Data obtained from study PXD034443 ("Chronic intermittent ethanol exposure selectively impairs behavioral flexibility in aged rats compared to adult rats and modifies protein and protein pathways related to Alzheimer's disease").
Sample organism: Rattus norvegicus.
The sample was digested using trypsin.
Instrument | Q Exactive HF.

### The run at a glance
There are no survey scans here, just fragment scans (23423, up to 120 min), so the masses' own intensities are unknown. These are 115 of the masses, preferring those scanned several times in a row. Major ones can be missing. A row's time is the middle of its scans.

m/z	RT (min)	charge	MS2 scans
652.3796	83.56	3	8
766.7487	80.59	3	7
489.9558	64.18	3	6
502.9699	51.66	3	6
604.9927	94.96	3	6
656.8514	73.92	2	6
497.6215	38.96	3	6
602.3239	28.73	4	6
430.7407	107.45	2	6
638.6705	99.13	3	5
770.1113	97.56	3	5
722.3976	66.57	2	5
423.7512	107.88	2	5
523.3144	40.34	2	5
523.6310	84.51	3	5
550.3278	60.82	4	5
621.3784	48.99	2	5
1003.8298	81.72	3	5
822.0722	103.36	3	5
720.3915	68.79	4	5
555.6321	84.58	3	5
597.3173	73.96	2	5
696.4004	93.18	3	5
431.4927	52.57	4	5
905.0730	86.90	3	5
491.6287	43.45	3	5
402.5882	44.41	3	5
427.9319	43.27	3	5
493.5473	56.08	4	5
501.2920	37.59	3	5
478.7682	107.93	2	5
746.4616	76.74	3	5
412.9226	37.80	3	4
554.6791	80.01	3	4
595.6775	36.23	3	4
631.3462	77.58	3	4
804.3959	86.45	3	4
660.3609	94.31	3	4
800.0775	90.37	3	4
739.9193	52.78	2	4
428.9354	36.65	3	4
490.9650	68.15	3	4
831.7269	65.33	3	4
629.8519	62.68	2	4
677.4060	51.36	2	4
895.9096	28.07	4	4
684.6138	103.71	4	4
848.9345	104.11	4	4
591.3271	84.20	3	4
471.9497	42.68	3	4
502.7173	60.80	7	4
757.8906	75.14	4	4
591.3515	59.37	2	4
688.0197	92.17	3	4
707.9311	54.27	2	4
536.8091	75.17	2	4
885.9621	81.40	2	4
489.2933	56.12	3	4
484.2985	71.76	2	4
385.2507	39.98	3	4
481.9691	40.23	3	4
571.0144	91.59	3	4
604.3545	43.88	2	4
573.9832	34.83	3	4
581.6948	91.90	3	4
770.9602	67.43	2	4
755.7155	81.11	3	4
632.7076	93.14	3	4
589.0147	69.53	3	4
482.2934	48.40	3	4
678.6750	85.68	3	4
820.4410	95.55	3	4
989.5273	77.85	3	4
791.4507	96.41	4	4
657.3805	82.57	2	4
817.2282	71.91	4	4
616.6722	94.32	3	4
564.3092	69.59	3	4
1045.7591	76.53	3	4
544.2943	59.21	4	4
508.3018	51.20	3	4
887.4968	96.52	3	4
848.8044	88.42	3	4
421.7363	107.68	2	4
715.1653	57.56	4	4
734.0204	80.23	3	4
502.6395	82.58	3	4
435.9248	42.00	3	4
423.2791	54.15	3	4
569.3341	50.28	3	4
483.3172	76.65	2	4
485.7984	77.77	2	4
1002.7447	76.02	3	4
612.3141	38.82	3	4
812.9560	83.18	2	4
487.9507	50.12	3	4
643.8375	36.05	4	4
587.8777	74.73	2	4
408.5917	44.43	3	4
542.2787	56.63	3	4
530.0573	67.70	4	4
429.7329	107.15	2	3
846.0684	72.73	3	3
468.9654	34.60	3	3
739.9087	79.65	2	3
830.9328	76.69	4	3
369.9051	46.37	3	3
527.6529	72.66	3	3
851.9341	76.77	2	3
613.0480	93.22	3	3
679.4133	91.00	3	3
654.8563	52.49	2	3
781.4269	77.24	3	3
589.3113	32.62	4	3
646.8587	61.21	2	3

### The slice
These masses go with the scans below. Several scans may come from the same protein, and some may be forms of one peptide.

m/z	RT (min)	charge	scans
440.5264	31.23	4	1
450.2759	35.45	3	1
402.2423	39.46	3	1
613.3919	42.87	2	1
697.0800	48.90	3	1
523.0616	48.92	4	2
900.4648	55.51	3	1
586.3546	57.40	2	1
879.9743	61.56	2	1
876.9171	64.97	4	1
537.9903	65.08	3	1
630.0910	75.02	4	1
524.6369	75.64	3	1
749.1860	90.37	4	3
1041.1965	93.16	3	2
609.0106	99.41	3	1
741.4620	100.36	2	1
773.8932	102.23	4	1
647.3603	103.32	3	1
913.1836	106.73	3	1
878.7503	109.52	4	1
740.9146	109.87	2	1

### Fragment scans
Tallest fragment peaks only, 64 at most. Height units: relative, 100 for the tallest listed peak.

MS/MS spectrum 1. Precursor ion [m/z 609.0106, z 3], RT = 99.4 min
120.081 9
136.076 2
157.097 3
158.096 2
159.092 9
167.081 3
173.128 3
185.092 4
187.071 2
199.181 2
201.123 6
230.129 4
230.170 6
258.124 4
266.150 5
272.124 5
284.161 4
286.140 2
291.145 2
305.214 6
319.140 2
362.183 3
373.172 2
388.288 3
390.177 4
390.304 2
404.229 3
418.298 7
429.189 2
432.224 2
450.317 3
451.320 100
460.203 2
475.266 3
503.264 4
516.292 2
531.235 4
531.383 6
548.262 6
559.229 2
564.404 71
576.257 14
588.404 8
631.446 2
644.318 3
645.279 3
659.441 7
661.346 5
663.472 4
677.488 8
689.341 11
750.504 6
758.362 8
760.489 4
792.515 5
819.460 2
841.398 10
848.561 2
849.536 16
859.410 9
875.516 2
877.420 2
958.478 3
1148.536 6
Assigned peaks: 451.320 = y1, 564.404 = y2, 677.488 = y3, 792.515 = y4, 849.536 = y5, 258.124 = b2, 429.189 = b5, 576.257 = b6, 689.341 = b7, 877.420 = b9, 1148.536 = b12, 758.362 = b8-H2O, 859.410 = b9-H2O, 958.478 = b10-H2O, 230.129 = a2, 548.262 = a6, 661.346 = a7, 157.097 = internal VG, 173.128 = internal LS-CO, 201.123 = internal LS, 272.124 = internal VGD, 286.140 = internal GDL, 319.140 = internal GGGF, 373.172 = internal TVGD, 120.081 = imm. F, 159.092 = imm. W, 305.214 = whole tag
Peptide call: WAGGGFLSTVGDLLK(tmtpro) 0.99
From: Serine beta-lactamase-like protein LACTB, mitochondrial (Lactb, D3ZFJ6)

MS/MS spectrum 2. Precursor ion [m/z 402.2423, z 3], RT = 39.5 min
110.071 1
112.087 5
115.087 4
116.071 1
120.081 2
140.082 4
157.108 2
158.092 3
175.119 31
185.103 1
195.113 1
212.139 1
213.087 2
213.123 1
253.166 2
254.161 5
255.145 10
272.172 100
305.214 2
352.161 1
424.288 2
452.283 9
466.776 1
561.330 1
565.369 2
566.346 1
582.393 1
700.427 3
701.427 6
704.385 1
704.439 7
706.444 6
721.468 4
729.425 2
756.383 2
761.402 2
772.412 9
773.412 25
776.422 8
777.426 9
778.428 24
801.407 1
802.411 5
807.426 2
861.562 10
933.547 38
Assigned peaks: 175.119 = y1, 272.172 = y2, 452.283 = b1, 565.369 = b2, 721.468 = b3, 933.547 = b5, 157.108 = y1-H2O, 158.092 = y1-NH3, 254.161 = y2-H2O, 255.145 = y2-NH3, 704.439 = b3-NH3, 424.288 = a1, 213.087 = internal PD, 112.087 = imm. R-NH3, 120.081 = imm. F, 305.214 = whole tag
Peptide call: (tmtpro)-FIRPDPR 0.99
From: FAS-associated factor 2 (Faf2, Q5BK32)

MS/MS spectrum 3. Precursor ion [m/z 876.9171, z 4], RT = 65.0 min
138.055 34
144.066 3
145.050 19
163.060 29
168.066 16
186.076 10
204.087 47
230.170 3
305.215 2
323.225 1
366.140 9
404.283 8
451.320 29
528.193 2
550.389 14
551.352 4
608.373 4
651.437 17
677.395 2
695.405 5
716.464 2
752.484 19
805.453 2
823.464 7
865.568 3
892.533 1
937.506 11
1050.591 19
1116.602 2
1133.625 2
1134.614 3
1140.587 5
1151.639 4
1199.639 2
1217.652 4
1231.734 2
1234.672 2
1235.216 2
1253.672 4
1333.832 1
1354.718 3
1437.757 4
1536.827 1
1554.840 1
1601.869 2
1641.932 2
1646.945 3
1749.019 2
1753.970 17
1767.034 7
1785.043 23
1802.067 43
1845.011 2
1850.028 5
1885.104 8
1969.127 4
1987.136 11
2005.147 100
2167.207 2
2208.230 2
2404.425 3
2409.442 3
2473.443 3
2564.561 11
Assigned peaks: 451.320 = y1, 550.389 = y2, 651.437 = y3, 752.484 = y4, 865.568 = y5, 404.283 = b1, 551.352 = b2, 608.373 = b3, 695.405 = b4, 823.464 = b5, 937.506 = b6, 1050.591 = b7, 1151.639 = b8, 677.395 = b4-H2O, 805.453 = b5-H2O, 1133.625 = b8-H2O, 1134.614 = b8-NH3, 1234.672 = b9-H2O, 138.055 = HexNAc fragment oxonium, 144.066 = HexNAc fragment oxonium, 168.066 = HexNAc-2H2O oxonium, 186.076 = HexNAc-H2O oxonium, 204.087 = HexNAc oxonium, 366.140 = HexHexNAc oxonium, 528.193 = Hex2HexNAc oxonium, 1802.067 = Y0, 2005.147 = Y1, 2208.230 = Y2, 305.215 = whole tag
Peptide call: (tmtpro)-VFGSQN(HexNAc2Hex8)LTTVK(tmtpro) 0.90
From: Hypoxia up-regulated protein 1 (Hyou1, Q63617)

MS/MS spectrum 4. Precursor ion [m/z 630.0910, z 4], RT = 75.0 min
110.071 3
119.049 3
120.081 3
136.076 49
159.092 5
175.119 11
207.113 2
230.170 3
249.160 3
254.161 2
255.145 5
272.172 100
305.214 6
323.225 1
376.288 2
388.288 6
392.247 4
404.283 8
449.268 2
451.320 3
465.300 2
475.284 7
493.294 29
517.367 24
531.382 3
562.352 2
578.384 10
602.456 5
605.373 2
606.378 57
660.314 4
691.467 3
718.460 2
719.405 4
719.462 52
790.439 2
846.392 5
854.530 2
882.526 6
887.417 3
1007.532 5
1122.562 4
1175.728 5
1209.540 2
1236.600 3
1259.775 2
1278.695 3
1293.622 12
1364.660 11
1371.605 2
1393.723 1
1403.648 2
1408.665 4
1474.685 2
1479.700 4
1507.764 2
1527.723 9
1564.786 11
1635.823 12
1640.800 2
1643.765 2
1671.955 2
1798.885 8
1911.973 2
Assigned peaks: 175.119 = y1, 272.172 = y2, 660.314 = y5, 846.392 = y6, 1278.695 = y7, 1393.723 = y8, 1507.764 = y9, 1564.786 = y10, 1635.823 = y11, 1798.885 = y12, 1911.973 = y13, 392.247 = b1, 493.294 = b2, 606.378 = b3, 719.462 = b4, 882.526 = b5, 1671.955 = b10, 254.161 = y2-H2O, 255.145 = y2-NH3, 475.284 = b2-H2O, 465.300 = a2, 578.384 = a3, 691.467 = a4, 854.530 = a5, 719.405 = internal GNDK(tmtpro), 136.076 = imm. Y, 159.092 = imm. W, 305.214 = whole tag
Peptide call: (tmtpro)-STILYAGNDK(tmtpro)WC(cam)LDPR 0.99
From: Neurotrimin (Ntm, Q62718)

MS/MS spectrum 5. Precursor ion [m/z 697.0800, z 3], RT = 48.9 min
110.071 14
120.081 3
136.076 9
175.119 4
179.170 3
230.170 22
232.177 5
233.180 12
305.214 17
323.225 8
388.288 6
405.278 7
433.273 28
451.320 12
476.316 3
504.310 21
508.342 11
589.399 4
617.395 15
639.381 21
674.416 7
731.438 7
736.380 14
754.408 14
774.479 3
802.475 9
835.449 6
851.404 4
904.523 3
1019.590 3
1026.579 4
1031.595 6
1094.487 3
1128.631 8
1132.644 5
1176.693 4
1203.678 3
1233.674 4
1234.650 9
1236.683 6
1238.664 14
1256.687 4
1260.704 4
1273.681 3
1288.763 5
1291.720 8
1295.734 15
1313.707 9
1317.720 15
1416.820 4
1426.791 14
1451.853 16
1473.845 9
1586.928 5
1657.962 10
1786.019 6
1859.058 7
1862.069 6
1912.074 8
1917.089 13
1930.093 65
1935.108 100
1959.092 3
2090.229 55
Assigned peaks: 451.320 = y1, 508.342 = y2, 639.381 = y3, 754.408 = y4, 433.273 = b1, 504.310 = b2, 617.395 = b3, 674.416 = b4, 731.438 = b5, 802.475 = b6, 405.278 = a1, 476.316 = a2, 589.399 = a3, 774.479 = a6, 305.214 = whole tag
Peptide call: (tmtpro)-QALGGATK(tmtpro)DMGK(tmtpro) 0.99
From: Complexin-1 (Cplx1, P63041) (or a close relative)
Probable co-eluting peptide: (tmtpro)-SQTDVYNESTNLTC(cam)R [z=3] - 175.119 = y1, 736.380 = b4, 835.449 = b5, 851.404 = y7, 1094.487 = y9

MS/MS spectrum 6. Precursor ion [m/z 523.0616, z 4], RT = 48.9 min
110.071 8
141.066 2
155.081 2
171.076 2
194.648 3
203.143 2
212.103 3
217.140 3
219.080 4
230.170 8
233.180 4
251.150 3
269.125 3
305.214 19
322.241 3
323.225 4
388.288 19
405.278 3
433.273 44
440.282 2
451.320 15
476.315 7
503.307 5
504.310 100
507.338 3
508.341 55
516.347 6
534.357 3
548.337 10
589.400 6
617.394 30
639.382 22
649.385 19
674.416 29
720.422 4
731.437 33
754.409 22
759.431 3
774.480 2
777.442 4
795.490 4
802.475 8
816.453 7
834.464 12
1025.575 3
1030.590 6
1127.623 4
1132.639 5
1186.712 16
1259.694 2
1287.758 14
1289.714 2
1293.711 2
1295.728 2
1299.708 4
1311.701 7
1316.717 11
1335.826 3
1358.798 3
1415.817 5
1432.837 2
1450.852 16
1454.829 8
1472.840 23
The same neutral mass as scan 5, at another charge and at about the same time. Recurring here: that scan's b3, b4, b5, b6, y1, y2, y3 and y4.
Assigned peaks: 451.320 = y1, 508.341 = y2, 639.382 = y3, 754.409 = y4, 1186.712 = y5, 1287.758 = y6, 1358.798 = y7, 1415.817 = y8, 1472.840 = y9, 433.273 = b1, 504.310 = b2, 617.394 = b3, 674.416 = b4, 731.437 = b5, 802.475 = b6, 1335.826 = b8, 1450.852 = b9, 1454.829 = y9-H2O, 1432.837 = b9-H2O, 405.278 = a1, 476.315 = a2, 589.400 = a3, 774.480 = a6, 516.347 = internal TK(tmtpro)-H2O, 534.357 = internal TK(tmtpro), 548.337 = internal K(tmtpro)D, 649.385 = internal TK(tmtpro)D, 720.422 = internal ATK(tmtpro)D, 305.214 = whole tag
Peptide call: (tmtpro)-QALGGATK(tmtpro)DMGK(tmtpro) 0.99
From: Complexin-1 (Cplx1, P63041) (or a close relative)

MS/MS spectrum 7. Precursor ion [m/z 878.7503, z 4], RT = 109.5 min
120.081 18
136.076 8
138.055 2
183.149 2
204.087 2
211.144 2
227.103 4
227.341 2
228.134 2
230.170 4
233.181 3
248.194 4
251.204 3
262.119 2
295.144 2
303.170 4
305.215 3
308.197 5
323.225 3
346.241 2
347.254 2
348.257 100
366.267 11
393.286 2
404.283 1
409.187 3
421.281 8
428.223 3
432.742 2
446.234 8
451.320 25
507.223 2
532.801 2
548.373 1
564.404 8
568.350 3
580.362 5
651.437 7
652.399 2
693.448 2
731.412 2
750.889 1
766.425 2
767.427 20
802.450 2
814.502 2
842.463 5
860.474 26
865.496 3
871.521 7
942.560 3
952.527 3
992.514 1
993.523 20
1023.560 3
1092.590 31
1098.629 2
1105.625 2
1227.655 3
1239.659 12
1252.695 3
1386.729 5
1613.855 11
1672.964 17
Assigned peaks: 451.320 = y1, 564.404 = y2, 651.437 = y3, 814.502 = y4, 871.521 = y5, 942.560 = y6, 1105.625 = y7, 1252.695 = y8, 1672.964 = y12, 404.283 = b1, 652.399 = b3, 767.427 = b4, 993.523 = b6, 1092.590 = b7, 1239.659 = b8, 1386.729 = b9, 1613.855 = b11, 183.149 = internal LP-CO, 211.144 = internal LP, 227.103 = internal PE, 228.134 = internal NI, 262.119 = internal FN, 295.144 = internal FF, 308.197 = internal LPP, 409.187 = internal FFN, 421.281 = internal LLPP, 568.350 = internal PPIIF, 731.412 = internal PPIIFY, 120.081 = imm. F, 136.076 = imm. Y, 305.215 = whole tag
Peptide call: (tmtpro)-VTFDPEVFFNILLPPIIFYAGYSLK(tmtpro) 0.99
From: Sodium/hydrogen exchanger 6 (Slc9a6, D3ZJ86)

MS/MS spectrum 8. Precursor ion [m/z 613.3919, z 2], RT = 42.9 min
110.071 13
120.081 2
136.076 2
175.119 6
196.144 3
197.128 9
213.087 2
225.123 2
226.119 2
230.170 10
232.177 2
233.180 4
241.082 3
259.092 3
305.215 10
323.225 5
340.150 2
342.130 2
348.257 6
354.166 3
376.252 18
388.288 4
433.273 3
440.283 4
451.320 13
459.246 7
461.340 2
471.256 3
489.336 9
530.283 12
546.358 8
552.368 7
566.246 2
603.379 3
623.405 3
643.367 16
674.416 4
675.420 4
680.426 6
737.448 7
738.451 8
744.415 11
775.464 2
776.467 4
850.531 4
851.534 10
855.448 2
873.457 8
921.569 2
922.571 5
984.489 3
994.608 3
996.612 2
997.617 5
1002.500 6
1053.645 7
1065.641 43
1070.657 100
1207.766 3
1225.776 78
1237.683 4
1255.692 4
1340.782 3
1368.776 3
Assigned peaks: 451.320 = y1, 552.368 = y2, 623.405 = y3, 680.426 = y4, 737.448 = y5, 850.531 = y6, 376.252 = b1, 489.336 = b2, 546.358 = b3, 603.379 = b4, 674.416 = b5, 775.464 = b6, 348.257 = a1, 461.340 = a2, 1225.776 = parent, 305.215 = whole tag
Peptide call: (tmtpro)-ALGGATK(tmtpro) 0.99
From: Complexin-1 (Cplx1, P63041) (or a close relative)

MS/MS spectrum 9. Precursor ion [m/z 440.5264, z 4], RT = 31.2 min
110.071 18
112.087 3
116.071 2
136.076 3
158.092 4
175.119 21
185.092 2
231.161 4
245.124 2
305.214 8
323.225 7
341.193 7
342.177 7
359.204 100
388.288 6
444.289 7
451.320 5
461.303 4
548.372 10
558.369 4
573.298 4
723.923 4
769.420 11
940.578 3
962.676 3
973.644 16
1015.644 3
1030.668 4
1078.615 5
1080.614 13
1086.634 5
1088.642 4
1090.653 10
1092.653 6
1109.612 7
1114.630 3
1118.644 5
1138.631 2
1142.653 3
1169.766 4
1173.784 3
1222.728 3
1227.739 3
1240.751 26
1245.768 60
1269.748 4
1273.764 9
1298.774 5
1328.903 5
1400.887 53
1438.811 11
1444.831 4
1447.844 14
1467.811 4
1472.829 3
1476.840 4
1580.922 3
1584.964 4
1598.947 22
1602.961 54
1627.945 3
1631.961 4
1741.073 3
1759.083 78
Assigned peaks: 175.119 = y1, 359.204 = y3, 573.298 = y5, 769.420 = y7, 1298.774 = y9, 231.161 = b1^2+, 558.369 = b2, 1400.887 = b7, 1584.964 = b9, 158.092 = y1-NH3, 245.124 = y2-NH3, 341.193 = y3-H2O, 342.177 = y3-NH3, 973.644 = b3-NH3, 1169.766 = b5-NH3, 962.676 = a3, 1759.083 = parent, 940.578 = internal PK(tmtpro)PVVD, 112.087 = imm. R-NH3, 305.214 = whole tag
Peptide call: (tmtpro)-RPK(tmtpro)PVVDPSR 0.99
From: non-specific serine/threonine protein kinase (Pak6, A0ABK0LCF1)

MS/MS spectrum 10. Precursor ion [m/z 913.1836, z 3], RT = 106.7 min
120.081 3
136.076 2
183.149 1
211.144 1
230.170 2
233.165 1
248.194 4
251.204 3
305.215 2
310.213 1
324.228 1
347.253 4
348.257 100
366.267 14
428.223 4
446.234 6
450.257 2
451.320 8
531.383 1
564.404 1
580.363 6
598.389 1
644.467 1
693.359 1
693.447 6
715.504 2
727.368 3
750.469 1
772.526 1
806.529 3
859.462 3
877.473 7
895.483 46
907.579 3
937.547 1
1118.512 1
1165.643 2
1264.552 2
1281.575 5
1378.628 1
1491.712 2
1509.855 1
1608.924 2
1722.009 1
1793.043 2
Assigned peaks: 451.320 = y1, 580.363 = y2, 693.447 = y3, 806.529 = y4, 907.579 = y5, 1118.512 = b10, 1281.575 = b11, 1378.628 = b12, 1491.712 = b13, 1264.552 = b11-NH3, 233.165 = a2, 120.081 = imm. F, 136.076 = imm. Y, 305.215 = whole tag
Peptide call: FLESVEGNQNYPLLLLTLLEK(tmtpro) 0.90
From: Exportin-2 (Cse1l, A0ABK0L107)

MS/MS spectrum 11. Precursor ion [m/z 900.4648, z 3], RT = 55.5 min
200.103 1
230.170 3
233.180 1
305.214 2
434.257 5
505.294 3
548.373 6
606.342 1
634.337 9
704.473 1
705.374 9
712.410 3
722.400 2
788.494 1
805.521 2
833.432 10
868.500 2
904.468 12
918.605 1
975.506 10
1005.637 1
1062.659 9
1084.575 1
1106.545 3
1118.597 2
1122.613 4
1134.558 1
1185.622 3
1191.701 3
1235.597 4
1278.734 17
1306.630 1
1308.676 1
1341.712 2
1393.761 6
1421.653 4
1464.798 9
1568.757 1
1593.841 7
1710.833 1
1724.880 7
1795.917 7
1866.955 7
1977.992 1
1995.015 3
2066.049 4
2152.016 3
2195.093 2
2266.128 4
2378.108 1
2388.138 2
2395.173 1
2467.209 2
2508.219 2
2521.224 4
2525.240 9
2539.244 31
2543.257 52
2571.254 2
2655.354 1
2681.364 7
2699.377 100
Assigned peaks: 548.373 = y2, 704.473 = y3, 805.521 = y4, 918.605 = y5, 1005.637 = y6, 1062.659 = y7, 1191.701 = y8, 1278.734 = y9, 1393.761 = y10, 1464.798 = y11, 1593.841 = y12, 1724.880 = y13, 1795.917 = y14, 1866.955 = y15, 1995.015 = y16, 2066.049 = y17, 2195.093 = y18, 2266.128 = y19, 434.257 = b1, 505.294 = b2, 634.337 = b3, 705.374 = b4, 833.432 = b5, 904.468 = b6, 975.506 = b7, 1106.545 = b8, 1235.597 = b9, 1306.630 = b10, 1421.653 = b11, 2152.016 = b18, 788.494 = y4-NH3, 1977.992 = y16-NH3, 606.342 = a3, 2699.377 = parent, 200.103 = internal AQ, 305.214 = whole tag
Peptide call: (tmtpro)-EAEAQAAMEAN(deam)SEGSLTRPK(tmtpro) 0.99
From: Complexin-1 (Cplx1, P63041)

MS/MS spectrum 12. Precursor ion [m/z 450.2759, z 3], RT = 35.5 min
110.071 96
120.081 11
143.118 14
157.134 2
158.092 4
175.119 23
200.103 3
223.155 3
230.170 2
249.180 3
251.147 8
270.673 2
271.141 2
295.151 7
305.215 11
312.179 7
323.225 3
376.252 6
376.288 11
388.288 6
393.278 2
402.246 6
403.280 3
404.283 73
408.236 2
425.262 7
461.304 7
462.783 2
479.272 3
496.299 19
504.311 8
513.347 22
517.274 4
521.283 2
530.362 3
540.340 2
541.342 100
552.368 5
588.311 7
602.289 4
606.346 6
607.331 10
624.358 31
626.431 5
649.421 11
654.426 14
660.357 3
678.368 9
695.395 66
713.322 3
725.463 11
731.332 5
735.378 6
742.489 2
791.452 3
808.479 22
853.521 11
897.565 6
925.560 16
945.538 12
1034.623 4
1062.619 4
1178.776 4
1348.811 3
Assigned peaks: 175.119 = y1, 312.179 = y2, 425.262 = y3, 496.299 = y4, 624.358 = y5, 695.395 = y6, 808.479 = y7, 945.538 = y8, 404.283 = b1, 541.342 = b2, 654.426 = b3, 725.463 = b4, 853.521 = b5, 462.783 = b6^2+, 158.092 = y1-NH3, 295.151 = y2-NH3, 408.236 = y3-NH3, 479.272 = y4-NH3, 607.331 = y5-NH3, 678.368 = y6-NH3, 791.452 = y7-NH3, 376.288 = a1, 513.347 = a2, 626.431 = a3, 1348.811 = parent, 200.103 = internal AQ, 271.141 = internal AQA, 110.071 = imm. H, 305.215 = whole tag
Peptide call: (tmtpro)-VHLAQALHR 0.99
From: Exportin-2 (Cse1l, A0ABK0L107)

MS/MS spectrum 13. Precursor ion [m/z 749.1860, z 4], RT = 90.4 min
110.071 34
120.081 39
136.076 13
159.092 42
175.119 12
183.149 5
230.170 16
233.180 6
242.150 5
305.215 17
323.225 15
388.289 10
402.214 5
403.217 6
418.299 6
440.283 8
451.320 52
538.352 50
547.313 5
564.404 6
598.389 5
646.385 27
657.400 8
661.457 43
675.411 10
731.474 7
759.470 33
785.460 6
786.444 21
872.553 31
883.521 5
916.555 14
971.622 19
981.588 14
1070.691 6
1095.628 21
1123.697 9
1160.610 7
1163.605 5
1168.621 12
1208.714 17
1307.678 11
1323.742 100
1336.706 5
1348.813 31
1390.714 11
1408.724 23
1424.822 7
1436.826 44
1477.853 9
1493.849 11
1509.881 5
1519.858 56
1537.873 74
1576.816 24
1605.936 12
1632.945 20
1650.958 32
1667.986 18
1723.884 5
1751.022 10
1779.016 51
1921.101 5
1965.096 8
Assigned peaks: 451.320 = y1, 538.352 = y2, 675.411 = y3, 916.555 = y5, 981.588 = b3, 1095.628 = b4, 1208.714 = b5, 1323.742 = b6, 1436.826 = b7, 1537.873 = b8, 1650.958 = b9, 1779.016 = b10, 1965.096 = b11, 657.400 = y3-H2O, 785.460 = y4-H2O, 786.444 = y4-NH3, 1519.858 = b8-H2O, 1632.945 = b9-H2O, 1509.881 = a8, 1751.022 = a10, 242.150 = internal LQ, 110.071 = imm. H, 159.092 = imm. W, 305.215 = whole tag
Peptide call: (tmtpro)-EK(tmtpro)DNIDITLQWLIQHSK(tmtpro) 0.99
From: ADP-ribosylation factor-like protein 8B (Arl8b, Q66HA6)

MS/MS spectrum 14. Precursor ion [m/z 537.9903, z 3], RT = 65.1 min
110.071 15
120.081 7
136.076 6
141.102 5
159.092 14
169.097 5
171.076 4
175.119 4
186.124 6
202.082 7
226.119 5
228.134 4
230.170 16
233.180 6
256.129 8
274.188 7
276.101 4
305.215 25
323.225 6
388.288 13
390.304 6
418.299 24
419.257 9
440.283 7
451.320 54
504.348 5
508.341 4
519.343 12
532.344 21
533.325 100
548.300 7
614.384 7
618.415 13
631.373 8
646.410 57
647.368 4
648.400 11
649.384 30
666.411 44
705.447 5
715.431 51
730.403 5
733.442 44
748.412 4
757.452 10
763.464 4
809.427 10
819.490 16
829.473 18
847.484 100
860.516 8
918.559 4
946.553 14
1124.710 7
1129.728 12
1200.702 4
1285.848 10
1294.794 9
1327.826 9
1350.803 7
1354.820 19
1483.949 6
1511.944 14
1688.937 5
Assigned peaks: 451.320 = y1, 666.411 = y3, 418.299 = b1, 533.325 = b2, 646.410 = b3, 733.442 = b4, 847.484 = b5, 946.553 = b6, 648.400 = y3-H2O, 649.384 = y3-NH3, 715.431 = b4-H2O, 829.473 = b5-H2O, 390.304 = a1, 618.415 = a3, 705.447 = a4, 819.490 = a5, 918.559 = a6, 202.082 = internal SN, 228.134 = internal VQ, 305.215 = whole tag
Peptide call: (tmtpro)-LDLSNVQSK(tmtpro) 0.99
From: Microtubule-associated protein tau (Mapt, P19332)

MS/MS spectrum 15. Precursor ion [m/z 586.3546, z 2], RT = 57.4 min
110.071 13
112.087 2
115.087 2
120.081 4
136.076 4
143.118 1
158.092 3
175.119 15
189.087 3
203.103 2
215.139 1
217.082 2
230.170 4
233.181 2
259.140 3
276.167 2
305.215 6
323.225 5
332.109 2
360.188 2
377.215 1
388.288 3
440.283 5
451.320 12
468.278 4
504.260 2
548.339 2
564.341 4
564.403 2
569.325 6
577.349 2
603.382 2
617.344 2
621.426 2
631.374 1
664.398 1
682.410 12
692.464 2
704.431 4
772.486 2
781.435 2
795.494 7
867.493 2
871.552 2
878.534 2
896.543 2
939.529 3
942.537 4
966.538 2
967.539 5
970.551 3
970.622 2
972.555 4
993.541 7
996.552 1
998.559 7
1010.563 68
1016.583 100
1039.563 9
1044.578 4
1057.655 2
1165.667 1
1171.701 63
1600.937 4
Assigned peaks: 175.119 = y1, 276.167 = y2, 377.215 = y3, 603.382 = y5, 704.431 = y6, 468.278 = b1, 569.325 = b2, 682.410 = b3, 795.494 = b4, 896.543 = b5, 158.092 = y1-NH3, 259.140 = y2-NH3, 360.188 = y3-NH3, 664.398 = b3-H2O, 878.534 = b5-H2O, 440.283 = a1, 577.349 = parent-H2O^2+, 1171.701 = parent, 112.087 = imm. R-NH3, 136.076 = imm. Y, 305.215 = whole tag
Peptide call: (tmtpro)-YTLITTR 0.99
From: Isoform 3 of Oxidation resistance protein 1 (Oxr1, Q4V8B0-3)

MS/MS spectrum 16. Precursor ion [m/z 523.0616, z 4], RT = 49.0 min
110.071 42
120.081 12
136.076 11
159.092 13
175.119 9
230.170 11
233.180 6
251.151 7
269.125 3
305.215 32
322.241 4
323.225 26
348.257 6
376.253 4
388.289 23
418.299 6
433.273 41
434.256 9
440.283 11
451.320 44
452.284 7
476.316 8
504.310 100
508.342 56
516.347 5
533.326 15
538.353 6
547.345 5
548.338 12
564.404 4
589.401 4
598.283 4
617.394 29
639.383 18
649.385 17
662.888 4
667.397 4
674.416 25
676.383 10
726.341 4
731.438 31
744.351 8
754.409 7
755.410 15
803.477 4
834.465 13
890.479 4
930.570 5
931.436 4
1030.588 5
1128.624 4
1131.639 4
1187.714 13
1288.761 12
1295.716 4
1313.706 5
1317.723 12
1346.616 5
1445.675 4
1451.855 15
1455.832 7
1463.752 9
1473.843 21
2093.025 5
Same precursor as scan 6 and at about the same time. Recurring here: scan 6's b2, b3, b4, b5, y1, y2, y3 and y4.
Assigned peaks: 451.320 = y1, 508.342 = y2, 639.383 = y3, 754.409 = y4, 433.273 = b1, 504.310 = b2, 617.394 = b3, 674.416 = b4, 731.438 = b5, 476.316 = a2, 589.401 = a3, 548.338 = internal K(tmtpro)D, 649.385 = internal TK(tmtpro)D, 305.215 = whole tag
Peptide call: (tmtpro)-QALGGATK(tmtpro)DMGK(tmtpro) 0.99
From: Complexin-1 (Cplx1, P63041) (or a close relative)

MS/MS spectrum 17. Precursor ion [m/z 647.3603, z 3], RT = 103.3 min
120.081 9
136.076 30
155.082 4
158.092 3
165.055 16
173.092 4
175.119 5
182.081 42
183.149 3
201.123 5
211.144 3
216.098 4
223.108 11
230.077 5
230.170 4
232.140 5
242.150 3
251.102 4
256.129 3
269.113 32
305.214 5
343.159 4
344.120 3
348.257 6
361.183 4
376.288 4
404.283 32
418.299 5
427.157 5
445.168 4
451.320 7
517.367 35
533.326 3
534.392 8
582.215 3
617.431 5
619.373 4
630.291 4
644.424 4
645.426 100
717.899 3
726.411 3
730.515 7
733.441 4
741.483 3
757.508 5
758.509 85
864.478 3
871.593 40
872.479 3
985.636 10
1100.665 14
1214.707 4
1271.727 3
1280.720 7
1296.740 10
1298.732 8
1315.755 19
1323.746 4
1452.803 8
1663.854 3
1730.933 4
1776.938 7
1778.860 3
Assigned peaks: 182.081 = y1, 269.113 = y2, 404.283 = b1, 517.367 = b2, 645.426 = b3, 758.509 = b4, 871.593 = b5, 985.636 = b6, 1100.665 = b7, 1214.707 = b8, 1315.755 = b9, 251.102 = y2-H2O, 741.483 = b4-NH3, 1298.732 = b9-NH3, 376.288 = a1, 617.431 = a3, 730.515 = a4, 155.082 = internal TA-H2O, 173.092 = internal TA, 201.123 = internal LS, 216.098 = internal NT, 230.077 = internal ND, 242.150 = internal LQ, 343.159 = internal IND, 344.120 = internal NDN, 445.168 = internal NDNT, 136.076 = imm. Y, 305.214 = whole tag
Peptide call: (tmtpro)-VLQLINDNTATALSY 0.99
From: Hypoxia up-regulated protein 1 (Hyou1, Q63617)

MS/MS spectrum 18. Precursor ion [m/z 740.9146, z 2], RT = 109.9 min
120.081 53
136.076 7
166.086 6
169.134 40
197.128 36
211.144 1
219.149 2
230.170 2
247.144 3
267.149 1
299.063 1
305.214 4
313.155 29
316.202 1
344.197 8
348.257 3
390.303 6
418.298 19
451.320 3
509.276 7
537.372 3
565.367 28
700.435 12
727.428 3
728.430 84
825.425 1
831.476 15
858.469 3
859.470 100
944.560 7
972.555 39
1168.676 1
Assigned peaks: 166.086 = y1, 313.155 = y2, 509.276 = y4, 418.298 = b1, 565.367 = b2, 728.430 = b3, 859.470 = b4, 972.555 = b5, 1168.676 = b7, 390.303 = a1, 537.372 = a2, 700.435 = a3, 831.476 = a4, 944.560 = a5, 169.134 = internal PV-CO, 197.128 = internal PV, 211.144 = internal IP, 219.149 = internal VF-CO, 247.144 = internal VF, 344.197 = internal PVF, 120.081 = imm. F, 136.076 = imm. Y, 305.214 = whole tag
Peptide call: (tmtpro)-LFYMIPVFF 0.99
From: Leukocyte receptor cluster member 4 (Mboat7, B5DFK0)

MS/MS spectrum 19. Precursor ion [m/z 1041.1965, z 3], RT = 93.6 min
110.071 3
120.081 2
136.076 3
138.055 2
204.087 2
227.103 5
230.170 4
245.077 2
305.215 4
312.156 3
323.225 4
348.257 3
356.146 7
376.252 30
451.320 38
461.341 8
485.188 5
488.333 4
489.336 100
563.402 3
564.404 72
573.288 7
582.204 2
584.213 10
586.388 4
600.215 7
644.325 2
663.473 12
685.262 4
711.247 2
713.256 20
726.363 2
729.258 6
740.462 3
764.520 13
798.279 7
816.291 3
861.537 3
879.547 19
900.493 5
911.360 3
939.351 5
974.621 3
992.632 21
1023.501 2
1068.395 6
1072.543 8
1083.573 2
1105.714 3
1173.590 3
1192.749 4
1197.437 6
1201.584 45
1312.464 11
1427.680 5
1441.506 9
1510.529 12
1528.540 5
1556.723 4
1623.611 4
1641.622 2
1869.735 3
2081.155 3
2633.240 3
Assigned peaks: 451.320 = y1, 564.404 = y2, 663.473 = y3, 764.520 = y4, 879.547 = y5, 992.632 = y6, 1105.714 = y7, 1192.749 = y8, 2633.240 = y21, 376.252 = b1, 489.336 = b2, 586.388 = b3, 740.462 = b5, 900.493 = b6, 1072.543 = b8, 1201.584 = b9, 1427.680 = b11, 1556.723 = b12, 861.537 = y5-H2O, 974.621 = y6-H2O, 348.257 = a1, 461.341 = a2, 1173.590 = a9, 227.103 = internal EP, 245.077 = internal DE, 356.146 = internal EPE, 485.188 = internal EPEE, 584.213 = internal PPGC(cam)GD, 600.215 = internal PEEED, 729.258 = internal PEEEDE, 305.215 = whole tag
Peptide call: (tmtpro)-AIPPGC(cam)GDEPEEEDESILDTVIK(tmtpro) 0.99
From: Complexin-1 (Cplx1, P63041)

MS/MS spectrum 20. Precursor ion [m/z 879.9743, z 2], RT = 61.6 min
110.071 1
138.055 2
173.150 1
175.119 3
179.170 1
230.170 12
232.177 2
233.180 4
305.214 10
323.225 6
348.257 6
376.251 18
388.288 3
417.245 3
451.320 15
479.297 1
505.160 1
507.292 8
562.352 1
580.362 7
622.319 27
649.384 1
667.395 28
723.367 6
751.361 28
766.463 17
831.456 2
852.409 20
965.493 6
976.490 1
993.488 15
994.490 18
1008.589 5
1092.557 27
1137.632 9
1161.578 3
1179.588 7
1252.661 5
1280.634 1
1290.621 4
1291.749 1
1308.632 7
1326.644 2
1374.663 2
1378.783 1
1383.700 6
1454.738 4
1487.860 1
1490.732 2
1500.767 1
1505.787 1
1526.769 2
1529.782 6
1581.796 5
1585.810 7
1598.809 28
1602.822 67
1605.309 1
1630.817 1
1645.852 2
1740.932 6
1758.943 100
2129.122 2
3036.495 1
Assigned peaks: 451.320 = y1, 580.362 = y2, 667.395 = y3, 766.463 = y4, 1008.589 = y6, 1137.632 = y7, 1252.661 = y8, 1383.700 = y9, 376.251 = b1, 507.292 = b2, 622.319 = b3, 751.361 = b4, 993.488 = b6, 1092.557 = b7, 1179.588 = b8, 1308.632 = b9, 562.352 = y2-H2O, 649.384 = y3-H2O, 1161.578 = b8-H2O, 1290.621 = b9-H2O, 348.257 = a1, 479.297 = a2, 723.367 = a4, 965.493 = a6, 1280.634 = a9, 1758.943 = parent, 505.160 = internal MDEE, 305.214 = whole tag, 994.490 = b6 isotope
Peptide call: (tmtpro)-AMDEEIVSEK(tmtpro) 0.99
From: Sodium/hydrogen exchanger 6 (Slc9a6, D3ZJ86)

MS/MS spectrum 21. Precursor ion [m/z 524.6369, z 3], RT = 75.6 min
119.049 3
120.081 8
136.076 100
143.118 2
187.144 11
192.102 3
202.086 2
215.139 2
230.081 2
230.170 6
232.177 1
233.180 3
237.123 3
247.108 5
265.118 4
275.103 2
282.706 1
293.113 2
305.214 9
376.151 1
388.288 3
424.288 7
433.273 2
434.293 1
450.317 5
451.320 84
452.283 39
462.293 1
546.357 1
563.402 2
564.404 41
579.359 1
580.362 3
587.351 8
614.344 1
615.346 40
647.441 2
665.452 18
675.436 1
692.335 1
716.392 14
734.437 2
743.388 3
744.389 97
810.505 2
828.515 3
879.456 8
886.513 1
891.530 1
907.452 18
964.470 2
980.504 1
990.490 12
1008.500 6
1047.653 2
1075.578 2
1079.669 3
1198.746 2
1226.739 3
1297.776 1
Assigned peaks: 451.320 = y1, 564.404 = y2, 282.706 = y2^2+, 665.452 = y3, 828.515 = y4, 452.283 = b1, 615.346 = b2, 744.389 = b3, 907.452 = b4, 1008.500 = b5, 434.293 = y1-NH3, 647.441 = y3-H2O, 810.505 = y4-H2O, 990.490 = b5-H2O, 424.288 = a1, 587.351 = a2, 716.392 = a3, 879.456 = a4, 980.504 = a5, 187.144 = internal TL-CO, 215.139 = internal TL, 237.123 = internal YT-CO, 247.108 = internal YT-H2O, 265.118 = internal YT, 275.103 = internal YE-H2O, 293.113 = internal YE, 120.081 = imm. F, 136.076 = imm. Y, 305.214 = whole tag
Peptide call: (tmtpro)-FYEYTLK(tmtpro) 0.99
From: Sodium/hydrogen exchanger 6 (Slc9a6, D3ZJ86)

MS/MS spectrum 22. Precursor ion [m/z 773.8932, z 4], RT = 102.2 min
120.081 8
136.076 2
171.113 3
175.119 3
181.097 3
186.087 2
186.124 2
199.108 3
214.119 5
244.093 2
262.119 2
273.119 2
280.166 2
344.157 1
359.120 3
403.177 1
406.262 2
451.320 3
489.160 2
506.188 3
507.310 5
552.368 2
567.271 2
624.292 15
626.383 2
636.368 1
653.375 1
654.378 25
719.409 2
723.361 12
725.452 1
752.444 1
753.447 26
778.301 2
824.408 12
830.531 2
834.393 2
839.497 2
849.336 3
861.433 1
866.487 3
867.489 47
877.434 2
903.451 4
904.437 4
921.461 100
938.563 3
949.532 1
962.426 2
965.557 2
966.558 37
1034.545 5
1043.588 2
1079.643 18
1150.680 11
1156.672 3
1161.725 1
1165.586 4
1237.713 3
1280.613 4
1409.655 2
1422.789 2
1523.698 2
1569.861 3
Assigned peaks: 175.119 = y1, 567.271 = y4, 624.292 = y5, 723.361 = y6, 824.408 = y7, 921.461 = y8, 1034.545 = y9, 1165.586 = y10, 1280.613 = y11, 1409.655 = y12, 1523.698 = y13, 406.262 = b1, 507.310 = b2, 654.378 = b3, 753.447 = b4, 867.489 = b5, 966.558 = b6, 1079.643 = b7, 1150.680 = b8, 1237.713 = b9, 1422.789 = b11, 1569.861 = b12, 403.177 = y3-NH3, 903.451 = y8-H2O, 904.437 = y8-NH3, 636.368 = b3-H2O, 949.532 = b6-NH3, 626.383 = a3, 725.452 = a4, 839.497 = a5, 938.563 = a6, 171.113 = internal PT-CO, 181.097 = internal PT-H2O, 186.087 = internal GQ, 186.124 = internal VN-CO, 199.108 = internal PT, 214.119 = internal VN, 244.093 = internal NE, 262.119 = internal FN, 273.119 = internal SGQ, 344.157 = internal ASGQ, 359.120 = internal NED, 506.188 = internal FNED, 120.081 = imm. F
Peptide call: (tmtpro)-TTFVNVIASGQFNEDMIPTVGFNMR 0.99
From: a variant or close relative of ADP-ribosylation factor-like protein 8B (Arl8b, Q66HA6)

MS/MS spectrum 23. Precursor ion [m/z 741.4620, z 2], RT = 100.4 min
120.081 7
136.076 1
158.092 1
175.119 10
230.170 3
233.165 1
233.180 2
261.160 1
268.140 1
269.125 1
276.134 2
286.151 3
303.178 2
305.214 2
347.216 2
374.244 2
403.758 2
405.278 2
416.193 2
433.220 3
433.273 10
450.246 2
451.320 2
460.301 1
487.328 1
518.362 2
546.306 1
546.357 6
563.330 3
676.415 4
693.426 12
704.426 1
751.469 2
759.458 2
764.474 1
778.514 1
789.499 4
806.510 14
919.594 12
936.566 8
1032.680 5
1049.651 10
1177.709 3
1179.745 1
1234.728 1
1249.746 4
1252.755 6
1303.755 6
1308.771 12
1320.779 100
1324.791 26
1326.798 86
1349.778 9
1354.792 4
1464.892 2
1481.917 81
Assigned peaks: 175.119 = y1, 303.178 = y2, 450.246 = y3, 563.330 = y4, 676.415 = y5, 789.499 = y6, 936.566 = y7, 1049.651 = y8, 433.273 = b1, 546.357 = b2, 693.426 = b3, 806.510 = b4, 919.594 = b5, 1032.680 = b6, 1179.745 = b7, 158.092 = y1-NH3, 286.151 = y2-NH3, 433.220 = y3-NH3, 546.306 = y4-NH3, 405.278 = a1, 518.362 = a2, 778.514 = a4, 1481.917 = parent, 374.244 = internal IFI, 487.328 = internal IFIL, 120.081 = imm. F, 305.214 = whole tag
Peptide call: (tmtpro)-QIFILLFQR 0.99
From: Exportin-2 (Cse1l, A0ABK0L107)

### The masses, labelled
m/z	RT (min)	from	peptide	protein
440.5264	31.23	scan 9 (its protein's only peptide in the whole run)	(tmtpro)-RPK(tmtpro)PVVDPSR	Pak6 (rests on one peptide)
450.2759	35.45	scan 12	(tmtpro)-VHLAQALHR	Cse1l
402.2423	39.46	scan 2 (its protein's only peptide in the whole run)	(tmtpro)-FIRPDPR	Faf2 (rests on one peptide)
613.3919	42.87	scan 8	(tmtpro)-ALGGATK(tmtpro)	Cplx1 (or a close relative)
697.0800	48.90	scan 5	(tmtpro)-QALGGATK(tmtpro)DMGK(tmtpro)	Cplx1 (or a close relative)
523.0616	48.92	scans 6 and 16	(tmtpro)-QALGGATK(tmtpro)DMGK(tmtpro)	Cplx1 (or a close relative)
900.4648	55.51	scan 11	(tmtpro)-EAEAQAAMEAN(deam)SEGSLTRPK(tmtpro)	Cplx1
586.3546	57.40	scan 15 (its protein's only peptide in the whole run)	(tmtpro)-YTLITTR	Oxr1 (rests on one peptide)
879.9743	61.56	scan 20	(tmtpro)-AMDEEIVSEK(tmtpro)	Slc9a6
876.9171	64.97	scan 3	(tmtpro)-VFGSQN(HexNAc2Hex8)LTTVK(tmtpro)	Hyou1
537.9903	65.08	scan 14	(tmtpro)-LDLSNVQSK(tmtpro)	Mapt
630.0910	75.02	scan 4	(tmtpro)-STILYAGNDK(tmtpro)WC(cam)LDPR	Ntm
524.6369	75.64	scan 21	(tmtpro)-FYEYTLK(tmtpro)	Slc9a6
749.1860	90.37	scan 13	(tmtpro)-EK(tmtpro)DNIDITLQWLIQHSK(tmtpro)	Arl8b
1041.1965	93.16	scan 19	(tmtpro)-AIPPGC(cam)GDEPEEEDESILDTVIK(tmtpro)	Cplx1
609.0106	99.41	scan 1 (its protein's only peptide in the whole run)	WAGGGFLSTVGDLLK(tmtpro)	Lactb (rests on one peptide)
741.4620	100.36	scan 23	(tmtpro)-QIFILLFQR	Cse1l
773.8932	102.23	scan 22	(tmtpro)-TTFVNVIASGQFNEDMIPTVGFNMR	a variant or close relative of Arl8b
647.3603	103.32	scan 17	(tmtpro)-VLQLINDNTATALSY	Hyou1
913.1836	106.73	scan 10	FLESVEGNQNYPLLLLTLLEK(tmtpro)	Cse1l
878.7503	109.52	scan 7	(tmtpro)-VTFDPEVFFNILLPPIIFYAGYSLK(tmtpro)	Slc9a6
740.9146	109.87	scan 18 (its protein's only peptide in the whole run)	(tmtpro)-LFYMIPVFF	Mboat7 (rests on one peptide)

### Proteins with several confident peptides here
- Scans 3 and 17: 2 peptides of Hypoxia up-regulated protein 1 (Hyou1, Q63617). These scans cover residues 199-213 and 510-520 of its 999 residues.
- Scans 5, 6, 8, 11, 16 and 19: 4 peptides of Complexin-1 (Cplx1, P63041). These scans cover residues 7-18, 79-98 and 100-122 of its 134 residues. 2 of the peptides could also come from a close relative.
- Scans 7, 20 and 21: 3 peptides of Sodium/hydrogen exchanger 6 (Slc9a6, D3ZJ86). These scans cover residues 72-81, 170-176 and 196-220 of its 721 residues.
- Scans 10, 12 and 23: 3 peptides of Exportin-2 (Cse1l, A0ABK0L107). These scans cover residues 32-52, 769-777 and 926-934 of its 978 residues.
- Scans 13 and 22: 2 peptides of ADP-ribosylation factor-like protein 8B (Arl8b, Q66HA6) or of its close relatives.